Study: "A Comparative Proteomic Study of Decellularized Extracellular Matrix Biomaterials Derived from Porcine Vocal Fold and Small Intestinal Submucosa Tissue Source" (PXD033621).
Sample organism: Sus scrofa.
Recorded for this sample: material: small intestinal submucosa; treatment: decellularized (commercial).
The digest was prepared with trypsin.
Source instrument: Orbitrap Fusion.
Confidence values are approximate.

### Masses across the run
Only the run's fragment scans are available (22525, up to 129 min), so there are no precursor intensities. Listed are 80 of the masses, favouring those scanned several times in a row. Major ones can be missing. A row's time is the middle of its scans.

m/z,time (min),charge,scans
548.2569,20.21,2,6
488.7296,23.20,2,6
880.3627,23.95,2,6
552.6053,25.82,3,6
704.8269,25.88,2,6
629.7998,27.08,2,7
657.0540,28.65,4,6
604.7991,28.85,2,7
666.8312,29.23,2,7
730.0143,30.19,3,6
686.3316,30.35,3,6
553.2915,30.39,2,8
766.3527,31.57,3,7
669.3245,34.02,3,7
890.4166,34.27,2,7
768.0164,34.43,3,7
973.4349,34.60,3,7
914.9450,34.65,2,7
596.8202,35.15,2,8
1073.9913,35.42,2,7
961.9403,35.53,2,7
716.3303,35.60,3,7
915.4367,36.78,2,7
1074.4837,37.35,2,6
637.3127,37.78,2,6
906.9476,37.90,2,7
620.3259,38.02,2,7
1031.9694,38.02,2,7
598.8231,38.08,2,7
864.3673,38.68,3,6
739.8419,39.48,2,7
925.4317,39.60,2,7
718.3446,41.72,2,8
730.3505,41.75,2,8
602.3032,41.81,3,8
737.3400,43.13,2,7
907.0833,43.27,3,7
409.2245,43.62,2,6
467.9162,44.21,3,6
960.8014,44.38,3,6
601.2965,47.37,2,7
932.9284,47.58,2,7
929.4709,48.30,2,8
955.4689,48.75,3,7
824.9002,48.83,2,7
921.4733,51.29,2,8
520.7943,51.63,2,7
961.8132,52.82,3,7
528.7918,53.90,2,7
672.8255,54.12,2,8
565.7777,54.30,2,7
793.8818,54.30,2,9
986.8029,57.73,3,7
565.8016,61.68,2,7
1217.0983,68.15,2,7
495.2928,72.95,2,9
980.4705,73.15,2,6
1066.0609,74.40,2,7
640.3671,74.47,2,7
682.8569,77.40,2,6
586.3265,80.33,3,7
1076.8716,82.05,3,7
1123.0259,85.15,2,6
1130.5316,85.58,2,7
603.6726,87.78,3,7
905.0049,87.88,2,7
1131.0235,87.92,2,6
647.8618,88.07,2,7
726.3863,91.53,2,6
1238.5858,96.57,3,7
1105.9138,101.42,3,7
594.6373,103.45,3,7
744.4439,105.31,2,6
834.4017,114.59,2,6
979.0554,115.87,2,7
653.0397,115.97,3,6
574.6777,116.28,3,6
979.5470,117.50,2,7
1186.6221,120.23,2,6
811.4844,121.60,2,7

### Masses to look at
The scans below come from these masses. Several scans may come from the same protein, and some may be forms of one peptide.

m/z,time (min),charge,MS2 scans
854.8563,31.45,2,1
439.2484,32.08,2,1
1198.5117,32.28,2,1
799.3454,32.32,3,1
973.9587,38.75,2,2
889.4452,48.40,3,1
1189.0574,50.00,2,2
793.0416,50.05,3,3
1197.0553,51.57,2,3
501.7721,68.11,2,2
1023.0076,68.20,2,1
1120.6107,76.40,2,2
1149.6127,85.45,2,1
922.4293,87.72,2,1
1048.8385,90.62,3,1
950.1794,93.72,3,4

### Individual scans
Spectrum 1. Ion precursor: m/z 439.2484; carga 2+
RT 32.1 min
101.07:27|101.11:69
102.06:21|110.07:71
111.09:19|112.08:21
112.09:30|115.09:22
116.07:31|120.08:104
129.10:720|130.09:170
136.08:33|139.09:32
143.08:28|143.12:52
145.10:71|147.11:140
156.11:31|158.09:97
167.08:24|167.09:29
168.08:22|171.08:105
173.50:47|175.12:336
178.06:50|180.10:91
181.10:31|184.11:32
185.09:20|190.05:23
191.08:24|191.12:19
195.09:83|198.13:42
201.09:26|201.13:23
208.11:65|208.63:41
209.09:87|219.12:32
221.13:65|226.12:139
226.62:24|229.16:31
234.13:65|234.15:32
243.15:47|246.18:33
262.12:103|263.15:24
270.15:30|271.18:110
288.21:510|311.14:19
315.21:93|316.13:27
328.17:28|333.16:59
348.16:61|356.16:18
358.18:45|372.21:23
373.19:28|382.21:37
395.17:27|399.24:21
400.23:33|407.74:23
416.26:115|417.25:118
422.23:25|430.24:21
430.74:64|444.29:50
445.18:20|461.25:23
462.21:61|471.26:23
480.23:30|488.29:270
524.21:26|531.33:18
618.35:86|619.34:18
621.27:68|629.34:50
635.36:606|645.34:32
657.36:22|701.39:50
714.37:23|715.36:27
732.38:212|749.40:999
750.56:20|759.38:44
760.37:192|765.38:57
Suggested sequence: KNFAELR (prob. 0.99)
Ion assignments:
- 101.11: a1
- 102.06: imm(E)
- 112.09: imm(R-NH3)
- 120.08: imm(F)
- 158.09: y1-NH3
- 175.12: y1
- 191.12: int FA-CO
- 201.09: int AE
- 219.12: int FA
- 226.12: b2-NH3
- 234.13: int NF-CO
- 243.15: b2
- 262.12: int NF
- 271.18: y2-NH3
- 288.21: y2
- 333.16: int NFA
- 348.16: int FAE
- 372.21: b3-H2O
- 373.19: b3-NH3
- 399.24: y3-H2O
- 400.23: y3-NH3
- 417.25: y3
- 430.74: p-NH3^2+
- 461.25: int FAEL
- 462.21: int NFAE
- 471.26: y4-NH3
- 488.29: y4
- 635.36: y5
- 732.38: y6-NH3
- 749.40: y6

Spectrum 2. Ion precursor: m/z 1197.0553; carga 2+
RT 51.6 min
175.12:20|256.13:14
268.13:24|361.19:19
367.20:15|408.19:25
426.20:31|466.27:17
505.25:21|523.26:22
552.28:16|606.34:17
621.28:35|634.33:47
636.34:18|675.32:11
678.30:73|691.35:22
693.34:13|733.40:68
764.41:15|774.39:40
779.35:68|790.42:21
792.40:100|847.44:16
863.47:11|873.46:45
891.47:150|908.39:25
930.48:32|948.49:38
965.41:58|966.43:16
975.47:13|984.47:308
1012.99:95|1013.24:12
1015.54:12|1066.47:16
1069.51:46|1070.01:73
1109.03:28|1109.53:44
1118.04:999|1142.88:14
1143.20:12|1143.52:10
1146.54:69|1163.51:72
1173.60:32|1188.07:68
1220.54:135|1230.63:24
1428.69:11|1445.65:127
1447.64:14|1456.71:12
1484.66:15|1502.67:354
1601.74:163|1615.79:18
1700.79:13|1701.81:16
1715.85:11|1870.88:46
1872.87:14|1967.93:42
Suggested sequence: TGPP[+15.9949]GPP[+15.9949]GVVGPQGPTGETGP[+15.9949]M[+15.9949]GER (prob. 0.75)
Ion assignments:
- 175.12: y1
- 256.13: b3
- 268.13: int GPP[+15.9949]
- 361.19: y3
- 367.20: int PP[+15.9949]GV
- 408.19: b5-H2O
- 426.20: b5
- 466.27: int PP[+15.9949]GVV
- 505.25: b6-H2O
- 523.26: b6
- 621.28: y5
- 675.32: b8-H2O
- 678.30: y6
- 693.34: b8
- 764.41: a9
- 774.39: b9-H2O
- 779.35: y7
- 792.40: b9
- 863.47: a10
- 873.46: b10-H2O
- 891.47: b10
- 908.39: y8
- 930.48: b11-H2O
- 948.49: b11
- 965.41: y9
- 975.47: y20-H2O^2+
- 984.47: y20^2+
- 1012.99: y21^2+
- 1066.47: y10
- 1069.51: y22^2+
- 1070.01: y22^2+ isotope
- 1109.03: y23-H2O^2+
- 1109.53: y23-NH3^2+
- 1118.04: y23^2+
- 1146.54: y24^2+
- 1163.51: y11
- 1173.60: b13
- 1188.07: p-H2O^2+
- 1220.54: y12
- 1230.63: b14
- 1445.65: y14
- 1484.66: y15-H2O
- 1502.67: y15
- 1601.74: y16
- 1715.85: b19
- 1870.88: y19
- 1967.93: y20

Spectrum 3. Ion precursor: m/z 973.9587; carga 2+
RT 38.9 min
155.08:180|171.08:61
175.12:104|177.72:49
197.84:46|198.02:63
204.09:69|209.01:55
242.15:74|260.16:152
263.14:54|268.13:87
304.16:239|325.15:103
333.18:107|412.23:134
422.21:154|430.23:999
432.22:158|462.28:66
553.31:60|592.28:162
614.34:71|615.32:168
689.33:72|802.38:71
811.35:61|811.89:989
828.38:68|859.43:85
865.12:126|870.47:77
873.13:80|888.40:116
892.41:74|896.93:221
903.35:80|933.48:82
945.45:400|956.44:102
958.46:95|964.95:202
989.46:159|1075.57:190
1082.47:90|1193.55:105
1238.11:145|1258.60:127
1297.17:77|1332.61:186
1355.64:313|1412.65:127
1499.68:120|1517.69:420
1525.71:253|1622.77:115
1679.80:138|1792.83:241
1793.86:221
Suggested sequence: GPP[+15.9949]GPP[+15.9949]GPP[+15.9949]GVTGTDGQP[+15.9949]GP[+15.9949]K (prob. 0.75)
Ion assignments:
- 155.08: b2
- 171.08: int P[+15.9949]G
- 242.15: y2-H2O
- 260.16: y2
- 268.13: b3
- 325.15: b4
- 422.21: b5
- 430.23: y4
- 592.28: b7
- 615.32: y6
- 689.33: b8
- 802.38: b9
- 811.89: y17^2+
- 888.40: y9
- 896.93: y19^2+
- 945.45: y20^2+
- 958.46: b11
- 964.95: p-H2O^2+
- 989.46: y10
- 1258.60: y13
- 1332.61: b15
- 1355.64: y14
- 1412.65: y15
- 1499.68: b17-H2O
- 1517.69: b17
- 1525.71: y16
- 1622.77: y17
- 1679.80: y18
- 1792.83: y19

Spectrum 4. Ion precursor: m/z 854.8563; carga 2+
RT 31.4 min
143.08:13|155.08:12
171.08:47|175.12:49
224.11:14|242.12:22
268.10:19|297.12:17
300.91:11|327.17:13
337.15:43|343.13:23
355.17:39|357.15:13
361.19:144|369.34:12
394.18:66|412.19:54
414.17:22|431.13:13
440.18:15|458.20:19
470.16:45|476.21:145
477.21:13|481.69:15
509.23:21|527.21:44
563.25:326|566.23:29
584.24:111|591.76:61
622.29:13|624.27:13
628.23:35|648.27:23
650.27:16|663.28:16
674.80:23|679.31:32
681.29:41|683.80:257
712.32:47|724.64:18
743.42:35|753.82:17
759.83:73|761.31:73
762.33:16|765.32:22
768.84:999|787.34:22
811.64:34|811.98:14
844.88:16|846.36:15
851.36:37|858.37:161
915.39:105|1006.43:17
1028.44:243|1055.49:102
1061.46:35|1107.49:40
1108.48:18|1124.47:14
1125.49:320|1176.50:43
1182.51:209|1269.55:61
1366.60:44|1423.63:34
Suggested sequence: GDP[+15.9949]GPSGPP[+15.9949]GPP[+15.9949]GDDGER (prob. 0.90)
Ion assignments:
- 143.08: int P[+15.9949]G-CO
- 155.08: int GP
- 171.08: int P[+15.9949]G
- 175.12: y1
- 224.11: int GPS-H2O
- 242.12: int GPS
- 268.10: b3-H2O
- 343.13: b4
- 355.17: int P[+15.9949]GPS
- 361.19: y3
- 412.19: a5
- 440.18: b5
- 458.20: y4-H2O
- 476.21: y4
- 527.21: b6
- 563.25: y11^2+
- 566.23: b7-H2O
- 584.24: b7
- 591.76: y12^2+
- 648.27: y6
- 663.28: b8-H2O
- 674.80: y14-H2O^2+
- 681.29: b8
- 683.80: y14^2+
- 712.32: y15^2+
- 759.83: y16-H2O^2+
- 761.31: y7
- 768.84: y16^2+
- 851.36: b10
- 858.37: y8
- 915.39: y9
- 1028.44: y10
- 1061.46: b12
- 1107.49: y11-H2O
- 1125.49: y11
- 1182.51: y12
- 1269.55: y13
- 1366.60: y14
- 1423.63: y15

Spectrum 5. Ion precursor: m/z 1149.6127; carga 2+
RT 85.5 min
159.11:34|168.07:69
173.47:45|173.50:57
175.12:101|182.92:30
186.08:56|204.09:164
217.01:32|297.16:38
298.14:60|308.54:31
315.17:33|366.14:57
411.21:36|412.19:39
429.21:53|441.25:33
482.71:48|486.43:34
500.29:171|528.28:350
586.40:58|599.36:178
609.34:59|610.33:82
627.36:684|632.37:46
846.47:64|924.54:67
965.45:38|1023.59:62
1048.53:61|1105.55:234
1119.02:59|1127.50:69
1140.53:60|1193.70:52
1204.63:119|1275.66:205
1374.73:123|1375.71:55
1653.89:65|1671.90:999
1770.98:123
Suggested sequence: K[+58.0055]QNVVPTVVAVGSDVDADVLSK (prob. 0.70)
Ion assignments:
- 159.11: a1
- 297.16: b2-H2O
- 298.14: b2-NH3
- 315.17: b2
- 412.19: b3-NH3
- 429.21: b3
- 441.25: int QNVV
- 500.29: a4
- 528.28: b4
- 599.36: a5
- 609.34: b5-H2O
- 610.33: b5-NH3
- 627.36: b5
- 632.37: y6
- 846.47: y8
- 1023.59: b9
- 1048.53: y10
- 1105.55: y11
- 1193.70: b11
- 1204.63: y12
- 1275.66: y13
- 1374.73: y14
- 1653.89: y17-H2O
- 1671.90: y17
- 1770.98: y18

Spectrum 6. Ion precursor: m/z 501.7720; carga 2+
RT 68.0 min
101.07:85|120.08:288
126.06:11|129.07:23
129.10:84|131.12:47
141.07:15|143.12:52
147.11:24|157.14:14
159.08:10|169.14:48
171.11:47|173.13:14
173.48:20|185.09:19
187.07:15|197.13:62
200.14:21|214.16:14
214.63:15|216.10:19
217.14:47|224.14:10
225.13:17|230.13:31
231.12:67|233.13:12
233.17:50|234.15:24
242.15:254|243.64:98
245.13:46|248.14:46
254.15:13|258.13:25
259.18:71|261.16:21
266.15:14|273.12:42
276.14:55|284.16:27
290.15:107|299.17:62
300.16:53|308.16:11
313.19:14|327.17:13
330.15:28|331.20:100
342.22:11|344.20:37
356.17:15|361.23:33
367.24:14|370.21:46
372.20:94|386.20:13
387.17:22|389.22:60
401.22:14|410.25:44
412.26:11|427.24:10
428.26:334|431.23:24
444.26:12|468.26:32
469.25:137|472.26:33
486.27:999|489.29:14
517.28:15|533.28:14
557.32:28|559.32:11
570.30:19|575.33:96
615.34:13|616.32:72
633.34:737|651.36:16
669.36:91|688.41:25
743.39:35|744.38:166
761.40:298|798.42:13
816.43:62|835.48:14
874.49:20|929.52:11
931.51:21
Suggested sequence: no peptide assigned

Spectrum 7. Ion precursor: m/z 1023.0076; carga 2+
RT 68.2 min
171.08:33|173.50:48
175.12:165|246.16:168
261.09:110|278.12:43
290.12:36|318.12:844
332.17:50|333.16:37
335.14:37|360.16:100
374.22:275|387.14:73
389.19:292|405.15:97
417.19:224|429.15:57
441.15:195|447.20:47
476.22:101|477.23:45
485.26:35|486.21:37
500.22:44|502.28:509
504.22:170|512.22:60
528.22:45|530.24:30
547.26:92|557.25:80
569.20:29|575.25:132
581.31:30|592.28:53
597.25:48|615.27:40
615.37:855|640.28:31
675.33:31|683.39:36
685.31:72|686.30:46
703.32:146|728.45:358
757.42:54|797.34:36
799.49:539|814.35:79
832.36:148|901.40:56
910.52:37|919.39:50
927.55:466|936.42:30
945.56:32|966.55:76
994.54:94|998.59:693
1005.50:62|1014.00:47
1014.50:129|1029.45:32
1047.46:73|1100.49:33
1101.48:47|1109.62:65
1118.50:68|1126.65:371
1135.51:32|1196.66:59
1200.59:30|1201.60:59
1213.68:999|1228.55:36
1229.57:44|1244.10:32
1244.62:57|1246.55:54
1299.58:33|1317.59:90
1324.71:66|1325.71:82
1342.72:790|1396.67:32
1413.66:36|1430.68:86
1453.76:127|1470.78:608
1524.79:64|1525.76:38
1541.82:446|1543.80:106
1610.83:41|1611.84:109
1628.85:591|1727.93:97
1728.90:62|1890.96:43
Suggested sequence: GPM[+31.9898]VSAQESQAQAILQQAR (prob. 0.90)
Ion assignments:
- 175.12: y1
- 246.16: y2
- 261.09: int PM[+31.9898]
- 290.12: a3
- 318.12: b3
- 360.16: int PM[+31.9898]V
- 374.22: y3
- 389.19: a4
- 417.19: b4
- 447.20: int PM[+31.9898]VS
- 476.22: a5
- 485.26: y4-NH3
- 486.21: b5-H2O
- 502.28: y4
- 504.22: b5
- 547.26: a6
- 557.25: b6-H2O
- 575.25: b6
- 615.37: y5
- 685.31: b7-H2O
- 686.30: b7-NH3
- 703.32: b7
- 728.45: y6
- 799.49: y7
- 814.35: b8-H2O
- 832.36: b8
- 910.52: y8-NH3
- 919.39: b9
- 927.55: y8
- 998.59: y9
- 1014.50: p-NH3^2+
- 1029.45: b10-H2O
- 1047.46: b10
- 1109.62: y10-NH3
- 1118.50: b11
- 1126.65: y10
- 1196.66: y11-NH3
- 1213.68: y11
- 1246.55: b12
- 1299.58: b13-H2O
- 1317.59: b13
- 1324.71: y12-H2O
- 1325.71: y12-H2O isotope
- 1342.72: y12
- 1413.66: b14-NH3
- 1430.68: b14
- 1453.76: y13-NH3
- 1470.78: y13
- 1524.79: y14-NH3
- 1525.76: b15-H2O
- 1541.82: y14
- 1610.83: y15-H2O
- 1611.84: y15-NH3
- 1628.85: y15
- 1727.93: y16
- 1890.96: y17

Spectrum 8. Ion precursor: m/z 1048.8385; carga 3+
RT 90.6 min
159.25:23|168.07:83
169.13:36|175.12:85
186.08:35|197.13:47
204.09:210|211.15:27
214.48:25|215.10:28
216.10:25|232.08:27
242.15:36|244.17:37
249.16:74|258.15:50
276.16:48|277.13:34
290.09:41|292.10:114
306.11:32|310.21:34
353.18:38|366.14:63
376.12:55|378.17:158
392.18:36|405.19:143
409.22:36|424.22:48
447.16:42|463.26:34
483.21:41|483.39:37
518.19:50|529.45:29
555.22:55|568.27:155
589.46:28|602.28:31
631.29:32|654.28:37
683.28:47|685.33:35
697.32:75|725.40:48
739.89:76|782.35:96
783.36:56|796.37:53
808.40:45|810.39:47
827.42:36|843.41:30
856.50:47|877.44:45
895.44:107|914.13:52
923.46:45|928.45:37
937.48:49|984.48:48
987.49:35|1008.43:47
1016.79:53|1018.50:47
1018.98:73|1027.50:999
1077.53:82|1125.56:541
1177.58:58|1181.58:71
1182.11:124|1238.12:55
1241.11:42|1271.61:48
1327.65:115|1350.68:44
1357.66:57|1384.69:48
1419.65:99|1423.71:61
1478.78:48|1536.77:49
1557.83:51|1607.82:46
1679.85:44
Suggested sequence: no peptide assigned

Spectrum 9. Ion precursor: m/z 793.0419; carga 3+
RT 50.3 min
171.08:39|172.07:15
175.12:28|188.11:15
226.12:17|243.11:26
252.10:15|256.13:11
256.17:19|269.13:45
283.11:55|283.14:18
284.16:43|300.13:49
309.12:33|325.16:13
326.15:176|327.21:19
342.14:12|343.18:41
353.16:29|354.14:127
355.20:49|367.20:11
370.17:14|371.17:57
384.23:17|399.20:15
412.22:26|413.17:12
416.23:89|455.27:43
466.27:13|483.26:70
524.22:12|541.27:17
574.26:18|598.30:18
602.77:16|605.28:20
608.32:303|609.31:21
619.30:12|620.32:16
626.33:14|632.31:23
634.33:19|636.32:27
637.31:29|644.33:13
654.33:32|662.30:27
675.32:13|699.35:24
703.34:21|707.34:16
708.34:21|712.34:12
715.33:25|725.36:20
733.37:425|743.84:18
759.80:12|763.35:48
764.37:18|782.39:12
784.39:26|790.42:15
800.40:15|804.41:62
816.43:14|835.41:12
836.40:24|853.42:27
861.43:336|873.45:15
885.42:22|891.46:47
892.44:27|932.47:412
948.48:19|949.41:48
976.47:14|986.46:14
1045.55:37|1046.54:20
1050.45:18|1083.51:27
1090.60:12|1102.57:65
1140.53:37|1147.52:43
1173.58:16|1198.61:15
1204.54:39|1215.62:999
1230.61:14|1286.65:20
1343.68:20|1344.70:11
Suggested sequence: TGPP[+15.9949]GPP[+15.9949]GVVGPQGPTGETGPM[+15.9949]GER (prob. 0.25) / TGPP[+15.9949]GPP[+15.9949]GVVGPQGPTGETGP[+15.9949]MGER (prob. 0.10)
Ion assignments under the best match:
- 175.12: y1
- 256.13: b3
- 343.18: y3-H2O
- 574.26: y11^2+
- 598.30: y6-CH4SO
- 602.77: y12^2+
- 605.28: y5
- 662.30: y6
- 675.32: b8-H2O
- 699.35: y7-CH4SO
- 715.33: y14^2+
- 743.84: y15^2+
- 763.35: y7
- 873.45: b10-H2O
- 885.42: y9-CH4SO
- 891.46: b10
- 948.48: b11
- 949.41: y9
- 976.47: y20^2+
- 986.46: y10-CH4SO
- 1045.55: b12
- 1050.45: y10
- 1083.51: y11-CH4SO
- 1140.53: y12-CH4SO
- 1147.52: y11
- 1173.58: b13
- 1204.54: y12
- 1230.61: b14

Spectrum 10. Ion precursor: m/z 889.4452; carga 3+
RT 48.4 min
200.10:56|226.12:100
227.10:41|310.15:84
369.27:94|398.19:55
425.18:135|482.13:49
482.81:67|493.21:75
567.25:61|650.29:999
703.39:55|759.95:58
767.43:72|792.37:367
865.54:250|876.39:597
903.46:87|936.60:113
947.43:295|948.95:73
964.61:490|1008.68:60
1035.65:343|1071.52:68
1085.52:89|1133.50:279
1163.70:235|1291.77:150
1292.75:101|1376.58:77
Suggested sequence: VLRPQVTAVAQQNQGEAPEPQDM[+31.9898]K (prob. 0.90)
Ion assignments:
- 200.10: int AQ
- 226.12: int PQ
- 310.15: y2
- 369.27: b3
- 425.18: y3
- 482.81: b9^2+
- 567.25: y10^2+
- 650.29: y5
- 767.43: b14^2+
- 865.54: b8
- 876.39: y7
- 947.43: y8
- 964.61: b9
- 1035.65: b10
- 1133.50: y10
- 1291.77: b12

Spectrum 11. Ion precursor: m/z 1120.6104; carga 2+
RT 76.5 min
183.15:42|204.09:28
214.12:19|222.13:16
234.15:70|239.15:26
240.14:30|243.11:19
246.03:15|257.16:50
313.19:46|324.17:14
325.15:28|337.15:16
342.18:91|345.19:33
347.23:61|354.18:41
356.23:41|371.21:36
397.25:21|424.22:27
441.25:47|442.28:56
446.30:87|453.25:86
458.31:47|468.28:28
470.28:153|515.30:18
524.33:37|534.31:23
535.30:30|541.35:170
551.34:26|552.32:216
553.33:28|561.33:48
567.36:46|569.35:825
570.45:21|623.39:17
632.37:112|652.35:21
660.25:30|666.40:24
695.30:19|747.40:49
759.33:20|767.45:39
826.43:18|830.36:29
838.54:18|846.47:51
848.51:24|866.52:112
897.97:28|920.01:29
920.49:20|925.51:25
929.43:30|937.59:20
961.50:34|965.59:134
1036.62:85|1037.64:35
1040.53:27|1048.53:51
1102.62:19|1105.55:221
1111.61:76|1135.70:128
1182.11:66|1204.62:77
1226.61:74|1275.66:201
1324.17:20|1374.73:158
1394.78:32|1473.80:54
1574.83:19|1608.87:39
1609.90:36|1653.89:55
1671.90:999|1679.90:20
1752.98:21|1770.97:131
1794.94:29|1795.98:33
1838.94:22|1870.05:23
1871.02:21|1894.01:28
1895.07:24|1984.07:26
Suggested sequence: KQNVVPTVVAVGSDVDADVLSK (prob. 0.99)
Ion assignments:
- 214.12: int NV
- 234.15: y2
- 239.15: b2-H2O
- 240.14: b2-NH3
- 243.11: int QN
- 257.16: b2
- 313.19: int NVV
- 342.18: int QNV
- 347.23: y3
- 354.18: b3-NH3
- 371.21: b3
- 397.25: int VVPT
- 441.25: int QNVV
- 442.28: a4
- 446.30: y4
- 453.25: b4-NH3
- 468.28: int PTVVA
- 470.28: b4
- 541.35: a5
- 551.34: b5-H2O
- 552.32: b5-NH3
- 561.33: y5
- 567.36: int PTVVAV
- 569.35: b5
- 632.37: y6
- 666.40: b6
- 747.40: y7
- 767.45: b7
- 846.47: y8
- 848.51: b8-H2O
- 866.52: b8
- 897.97: b18^2+
- 937.59: a9
- 961.50: y9
- 965.59: b9
- 1036.62: b10
- 1048.53: y10
- 1105.55: y11
- 1111.61: p-H2O^2+
- 1135.70: b11
- 1204.62: y12
- 1275.66: y13
- 1374.73: y14
- 1394.78: b14
- 1473.80: y15
- 1574.83: y16
- 1608.87: b16
- 1653.89: y17-H2O
- 1671.90: y17
- 1679.90: b17
- 1752.98: y18-H2O
- 1770.97: y18
- 1794.94: b18
- 1870.05: y19
- 1894.01: b19
- 1984.07: y20

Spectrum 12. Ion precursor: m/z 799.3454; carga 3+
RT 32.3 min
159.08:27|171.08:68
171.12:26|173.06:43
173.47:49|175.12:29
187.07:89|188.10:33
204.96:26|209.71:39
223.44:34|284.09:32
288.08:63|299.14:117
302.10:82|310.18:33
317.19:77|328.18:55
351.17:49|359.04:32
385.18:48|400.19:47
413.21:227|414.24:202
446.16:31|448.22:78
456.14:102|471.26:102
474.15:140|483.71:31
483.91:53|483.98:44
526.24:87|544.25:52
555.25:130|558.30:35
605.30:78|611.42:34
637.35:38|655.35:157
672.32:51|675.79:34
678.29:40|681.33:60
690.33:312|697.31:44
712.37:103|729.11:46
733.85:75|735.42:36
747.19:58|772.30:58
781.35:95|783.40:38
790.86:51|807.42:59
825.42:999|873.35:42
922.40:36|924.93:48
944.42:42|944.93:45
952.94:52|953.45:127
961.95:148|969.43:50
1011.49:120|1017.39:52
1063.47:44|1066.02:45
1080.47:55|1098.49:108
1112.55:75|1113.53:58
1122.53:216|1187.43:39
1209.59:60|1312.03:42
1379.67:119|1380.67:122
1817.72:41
Suggested sequence: GDDGEP[+15.9949]GQTGSP[+15.9949]GPTGEP[+15.9949]GPSGPP[+15.9949]GK (prob. 0.70)
Ion assignments:
- 159.08: int TG
- 171.08: int P[+15.9949]G
- 173.06: b2
- 187.07: int GE
- 284.09: int DGE-H2O
- 288.08: b3
- 299.14: int P[+15.9949]GQ
- 302.10: int DGE
- 317.19: y3
- 328.18: y7^2+
- 385.18: int PTGE
- 400.19: int P[+15.9949]GQT
- 413.21: y9^2+
- 414.24: y4
- 446.16: a5
- 456.14: b5-H2O
- 471.26: y5
- 474.15: b5
- 555.25: int P[+15.9949]GPTGE
- 558.30: y6
- 605.30: y13^2+
- 655.35: y7
- 681.33: y15-H2O^2+
- 690.33: y15^2+
- 712.37: y8
- 733.85: y16^2+
- 825.42: y9
- 952.94: y21-H2O^2+
- 953.45: y21-NH3^2+
- 961.95: y21^2+
- 1011.49: y11
- 1017.39: b11
- 1209.59: y13
- 1379.67: y15
- 1380.67: y15 isotope

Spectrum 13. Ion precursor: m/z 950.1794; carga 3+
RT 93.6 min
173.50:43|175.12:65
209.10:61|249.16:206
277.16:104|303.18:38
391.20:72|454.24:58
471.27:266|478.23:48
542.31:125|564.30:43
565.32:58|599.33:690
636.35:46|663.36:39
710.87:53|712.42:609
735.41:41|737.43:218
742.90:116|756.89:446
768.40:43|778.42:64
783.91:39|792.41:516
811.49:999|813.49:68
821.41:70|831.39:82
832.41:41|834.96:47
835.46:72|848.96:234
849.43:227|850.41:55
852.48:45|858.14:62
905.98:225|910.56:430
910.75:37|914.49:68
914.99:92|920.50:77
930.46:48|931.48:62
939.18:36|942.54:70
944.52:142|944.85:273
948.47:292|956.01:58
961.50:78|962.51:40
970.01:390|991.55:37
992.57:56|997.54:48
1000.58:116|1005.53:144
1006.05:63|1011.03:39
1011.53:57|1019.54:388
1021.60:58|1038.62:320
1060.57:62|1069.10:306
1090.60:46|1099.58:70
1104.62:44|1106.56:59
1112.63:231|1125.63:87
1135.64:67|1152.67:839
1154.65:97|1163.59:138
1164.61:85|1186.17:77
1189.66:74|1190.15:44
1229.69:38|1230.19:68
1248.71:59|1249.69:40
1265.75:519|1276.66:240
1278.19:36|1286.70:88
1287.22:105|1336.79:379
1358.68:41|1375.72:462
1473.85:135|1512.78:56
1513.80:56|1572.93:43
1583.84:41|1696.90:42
Suggested sequence: YLNSFSHVGTGIVHAINQVVLGAPAGAR (prob. 0.99)
Ion assignments:
- 175.12: y1
- 209.10: int HA
- 249.16: a2
- 277.16: b2
- 303.18: y3
- 391.20: b3
- 454.24: y5-NH3
- 471.27: y5
- 478.23: b4
- 542.31: y6
- 599.33: y7
- 712.42: y8
- 737.43: y15^2+
- 756.89: b14^2+
- 783.91: b15-NH3^2+
- 792.41: b15^2+
- 811.49: y9
- 831.39: b7-H2O
- 848.96: b16^2+
- 858.14: y26^3+
- 905.98: b17^2+
- 910.56: y10
- 930.46: b8-H2O
- 942.54: y20-NH3^2+
- 944.52: p-NH3^3+
- 944.85: p-NH3^3+ isotope
- 948.47: b8
- 961.50: b18-NH3^2+
- 970.01: b18^2+
- 1000.58: y21^2+
- 1011.03: b19-NH3^2+
- 1011.53: b19-NH3^2+ isotope
- 1019.54: b19^2+
- 1021.60: y11-NH3
- 1038.62: y11
- 1060.57: b20-NH3^2+
- 1112.63: y23^2+
- 1125.63: b21^2+
- 1135.64: y12-NH3
- 1152.67: y12
- 1186.17: y24^2+
- 1229.69: y25^2+
- 1230.19: y25^2+ isotope
- 1265.75: y13
- 1276.66: b12
- 1278.19: y26-NH3^2+
- 1286.70: y26^2+
- 1336.79: y14
- 1358.68: b13-NH3
- 1375.72: b13
- 1473.85: y15
- 1512.78: b14
- 1696.90: b16

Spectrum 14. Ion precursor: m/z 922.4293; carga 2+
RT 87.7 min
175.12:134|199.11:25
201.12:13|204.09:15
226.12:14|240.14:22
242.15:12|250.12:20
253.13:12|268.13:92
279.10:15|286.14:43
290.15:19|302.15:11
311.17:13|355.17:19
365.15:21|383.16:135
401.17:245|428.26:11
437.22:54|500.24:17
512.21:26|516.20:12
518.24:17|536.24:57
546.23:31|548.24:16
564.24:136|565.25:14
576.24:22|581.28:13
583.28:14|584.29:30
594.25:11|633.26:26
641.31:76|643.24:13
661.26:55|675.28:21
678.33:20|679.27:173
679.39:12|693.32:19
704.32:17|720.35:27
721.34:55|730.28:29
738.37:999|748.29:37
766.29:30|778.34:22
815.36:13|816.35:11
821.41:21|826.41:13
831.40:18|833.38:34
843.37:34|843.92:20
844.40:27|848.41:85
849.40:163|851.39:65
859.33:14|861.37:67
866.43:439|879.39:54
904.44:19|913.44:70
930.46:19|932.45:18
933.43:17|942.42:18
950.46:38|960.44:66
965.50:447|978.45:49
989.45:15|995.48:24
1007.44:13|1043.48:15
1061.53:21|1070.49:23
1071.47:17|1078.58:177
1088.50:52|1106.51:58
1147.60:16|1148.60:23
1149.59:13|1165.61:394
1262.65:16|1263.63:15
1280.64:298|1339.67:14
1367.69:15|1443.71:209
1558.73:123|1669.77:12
Suggested sequence: [+27.9949]-EKDYDSLVQPGFFDR (prob. 0.90)
Ion assignments:
- 175.12: y1
- 201.12: int SL
- 226.12: int QP
- 268.13: b2-H2O
- 279.10: int DY
- 286.14: b2
- 290.15: y2
- 302.15: int PGF
- 383.16: b3-H2O
- 401.17: b3
- 437.22: y3
- 536.24: a4
- 546.23: b4-H2O
- 564.24: b4
- 584.29: y4
- 641.31: y5
- 661.26: b5-H2O
- 679.27: b5
- 720.35: y6-H2O
- 721.34: y6-NH3
- 738.37: y6
- 748.29: b6-H2O
- 766.29: b6
- 843.92: y14^2+
- 848.41: y7-H2O
- 849.40: y7-NH3
- 851.39: a7
- 861.37: b7-H2O
- 866.43: y7
- 879.39: b7
- 913.44: p-H2O^2+
- 950.46: a8
- 960.44: b8-H2O
- 965.50: y8
- 978.45: b8
- 1078.58: y9
- 1088.50: b9-H2O
- 1106.51: b9
- 1147.60: y10-H2O
- 1148.60: y10-H2O isotope
- 1165.61: y10
- 1280.64: y11
- 1443.71: y12
- 1558.73: y13
- 1669.77: b14

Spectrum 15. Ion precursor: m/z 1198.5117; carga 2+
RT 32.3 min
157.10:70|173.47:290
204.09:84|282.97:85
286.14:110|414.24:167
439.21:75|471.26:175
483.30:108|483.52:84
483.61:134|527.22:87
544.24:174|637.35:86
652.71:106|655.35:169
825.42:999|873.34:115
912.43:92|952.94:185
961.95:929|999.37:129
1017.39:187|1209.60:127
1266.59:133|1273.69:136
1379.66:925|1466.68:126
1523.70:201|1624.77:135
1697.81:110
Suggested sequence: GDDGEP[+15.9949]GQTGSP[+15.9949]GPTGEP[+15.9949]GPSGPP[+15.9949]GK (prob. 0.35)
Ion assignments:
- 414.24: y4
- 471.26: y5
- 544.24: int P[+15.9949]GQTGS
- 637.35: y7-H2O
- 655.35: y7
- 825.42: y9
- 873.34: b9
- 952.94: y21-H2O^2+
- 961.95: y21^2+
- 999.37: b11-H2O
- 1017.39: b11
- 1209.60: y13
- 1379.66: y15
- 1466.68: y16
- 1523.70: y17
- 1624.77: y18

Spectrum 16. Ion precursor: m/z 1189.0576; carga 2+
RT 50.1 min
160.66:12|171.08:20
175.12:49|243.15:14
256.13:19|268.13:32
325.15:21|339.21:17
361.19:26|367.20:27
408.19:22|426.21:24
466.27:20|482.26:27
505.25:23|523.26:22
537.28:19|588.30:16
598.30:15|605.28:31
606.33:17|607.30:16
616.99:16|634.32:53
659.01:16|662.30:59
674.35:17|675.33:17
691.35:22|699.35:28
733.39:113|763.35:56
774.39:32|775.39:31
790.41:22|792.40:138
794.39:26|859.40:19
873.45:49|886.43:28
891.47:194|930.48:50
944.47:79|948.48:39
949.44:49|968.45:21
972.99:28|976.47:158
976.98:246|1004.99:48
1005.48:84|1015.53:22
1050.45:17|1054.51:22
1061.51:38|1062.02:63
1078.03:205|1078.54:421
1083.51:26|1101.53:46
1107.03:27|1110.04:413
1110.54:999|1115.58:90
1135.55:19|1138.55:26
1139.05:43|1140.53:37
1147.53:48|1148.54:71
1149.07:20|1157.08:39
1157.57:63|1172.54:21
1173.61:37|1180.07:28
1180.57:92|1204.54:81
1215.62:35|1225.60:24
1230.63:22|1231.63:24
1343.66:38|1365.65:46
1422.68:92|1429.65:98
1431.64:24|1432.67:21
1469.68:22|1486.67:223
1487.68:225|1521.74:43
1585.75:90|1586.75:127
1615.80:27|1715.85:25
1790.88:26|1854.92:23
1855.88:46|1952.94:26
Suggested sequence: TGPP[+15.9949]GPP[+15.9949]GVVGPQGPTGETGPM[+15.9949]GER (prob. 0.50) / TGPP[+15.9949]GPP[+15.9949]GVVGPQGPTGETGP[+15.9949]MGER (prob. 0.20)
Ion assignments under the best match:
- 175.12: y1
- 256.13: b3
- 268.13: int GPP[+15.9949]
- 325.15: int GPP[+15.9949]G
- 361.19: y3
- 408.19: b5-H2O
- 426.21: b5
- 466.27: int PP[+15.9949]GVV
- 505.25: b6-H2O
- 523.26: b6
- 598.30: y6-CH4SO
- 605.28: y5
- 662.30: y6
- 699.35: y7-CH4SO
- 763.35: y7
- 774.39: b9-H2O
- 792.40: b9
- 873.45: b10-H2O
- 891.47: b10
- 930.48: b11-H2O
- 944.47: y20-CH4SO^2+
- 948.48: b11
- 972.99: y21-CH4SO^2+
- 976.47: y20^2+
- 976.98: y20^2+ isotope
- 1004.99: y21^2+
- 1005.48: y21^2+ isotope
- 1061.51: y22^2+
- 1062.02: y22^2+ isotope
- 1078.03: y23-CH4SO^2+
- 1078.54: y23-CH4SO^2+ isotope
- 1101.53: y23-NH3^2+
- 1110.04: y23^2+
- 1110.54: y23^2+ isotope
- 1138.55: y24^2+
- 1139.05: y24^2+ isotope
- 1147.53: y11
- 1157.08: p-CH4SO^2+
- 1157.57: p-CH4SO^2+ isotope
- 1173.61: b13
- 1180.07: p-H2O^2+
- 1180.57: p-NH3^2+
- 1204.54: y12
- 1230.63: b14
- 1231.63: b14 isotope
- 1365.65: y14-CH4SO
- 1422.68: y15-CH4SO
- 1429.65: y14
- 1486.67: y15
- 1487.68: y15 isotope
- 1521.74: y16-CH4SO
- 1585.75: y16
- 1586.75: y16 isotope
- 1715.85: b19
- 1790.88: y19-CH4SO

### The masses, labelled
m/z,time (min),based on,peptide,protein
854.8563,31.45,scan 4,GDP[+15.9949]GPSGPP[+15.9949]GPP[+15.9949]GDDGER,Fibrillar collagen NC1 domain-containing protein (A0A8D1RWC2)
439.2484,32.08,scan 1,KNFAELR,RPL7
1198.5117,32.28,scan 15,GDDGEP[+15.9949]GQTGSP[+15.9949]GPTGEP[+15.9949]GPSGPP[+15.9949]GK (only a guess),"Fibrillar collagen NC1 domain-containing protein (A0A8D1RWC2), if the peptide is right"
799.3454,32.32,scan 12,GDDGEP[+15.9949]GQTGSP[+15.9949]GPTGEP[+15.9949]GPSGPP[+15.9949]GK (uncertain),"Fibrillar collagen NC1 domain-containing protein (A0A8D1RWC2), if the peptide is right"
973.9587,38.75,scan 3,GPP[+15.9949]GPP[+15.9949]GPP[+15.9949]GVTGTDGQP[+15.9949]GP[+15.9949]K (uncertain),"Fibrillar collagen NC1 domain-containing protein (A0A8D1RWC2), if the peptide is right"
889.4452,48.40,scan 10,VLRPQVTAVAQQNQGEAPEPQDM[+31.9898]K,Cytoplasmic dynein 1 heavy chain 1 (A0A480ITF4)
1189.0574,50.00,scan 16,TGPP[+15.9949]GPP[+15.9949]GVVGPQGPTGETGPM[+15.9949]GER (uncertain),"Fibrillar collagen NC1 domain-containing protein (A0A8D1RWC2), if the peptide is right"
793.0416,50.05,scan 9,TGPP[+15.9949]GPP[+15.9949]GVVGPQGPTGETGPM[+15.9949]GER (only a guess),"Fibrillar collagen NC1 domain-containing protein (A0A8D1RWC2), if the peptide is right"
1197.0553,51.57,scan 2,TGPP[+15.9949]GPP[+15.9949]GVVGPQGPTGETGP[+15.9949]M[+15.9949]GER (uncertain),"Fibrillar collagen NC1 domain-containing protein (A0A8D1RWC2), if the peptide is right"
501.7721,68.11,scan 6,no label,-
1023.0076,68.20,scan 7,GPM[+31.9898]VSAQESQAQAILQQAR,Fibrillar collagen NC1 domain-containing protein (A0A8D1RWC2)
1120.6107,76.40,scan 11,KQNVVPTVVAVGSDVDADVLSK,Collagen alpha-2(VI) chain (A0A480W6C8)
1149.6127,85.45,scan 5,K[+58.0055]QNVVPTVVAVGSDVDADVLSK (uncertain),"Collagen alpha-2(VI) chain (A0A480W6C8), if the peptide is right"
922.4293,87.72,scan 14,[+27.9949]-EKDYDSLVQPGFFDR,Collagen alpha-2(VI) chain (A0A480W6C8)
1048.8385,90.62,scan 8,no label,-
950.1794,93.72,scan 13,YLNSFSHVGTGIVHAINQVVLGAPAGAR,Collagen alpha-2(VI) chain (A0A480W6C8)

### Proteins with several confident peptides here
- Scans 4 and 7: 2 peptides of Fibrillar collagen NC1 domain-containing protein (A0A8D1RWC2). These scans cover residues 621-639 and 731-748 of its 1923 residues. Scans 2, 3, 9, 12, 15 and 16 may belong here too.
- Scans 11, 13 and 14: 3 peptides of Collagen alpha-2(VI) chain (A0A480W6C8). These scans cover residues 918-945, 974-995 and 1007-1021 of its 1027 residues. Scan 5 may belong here too.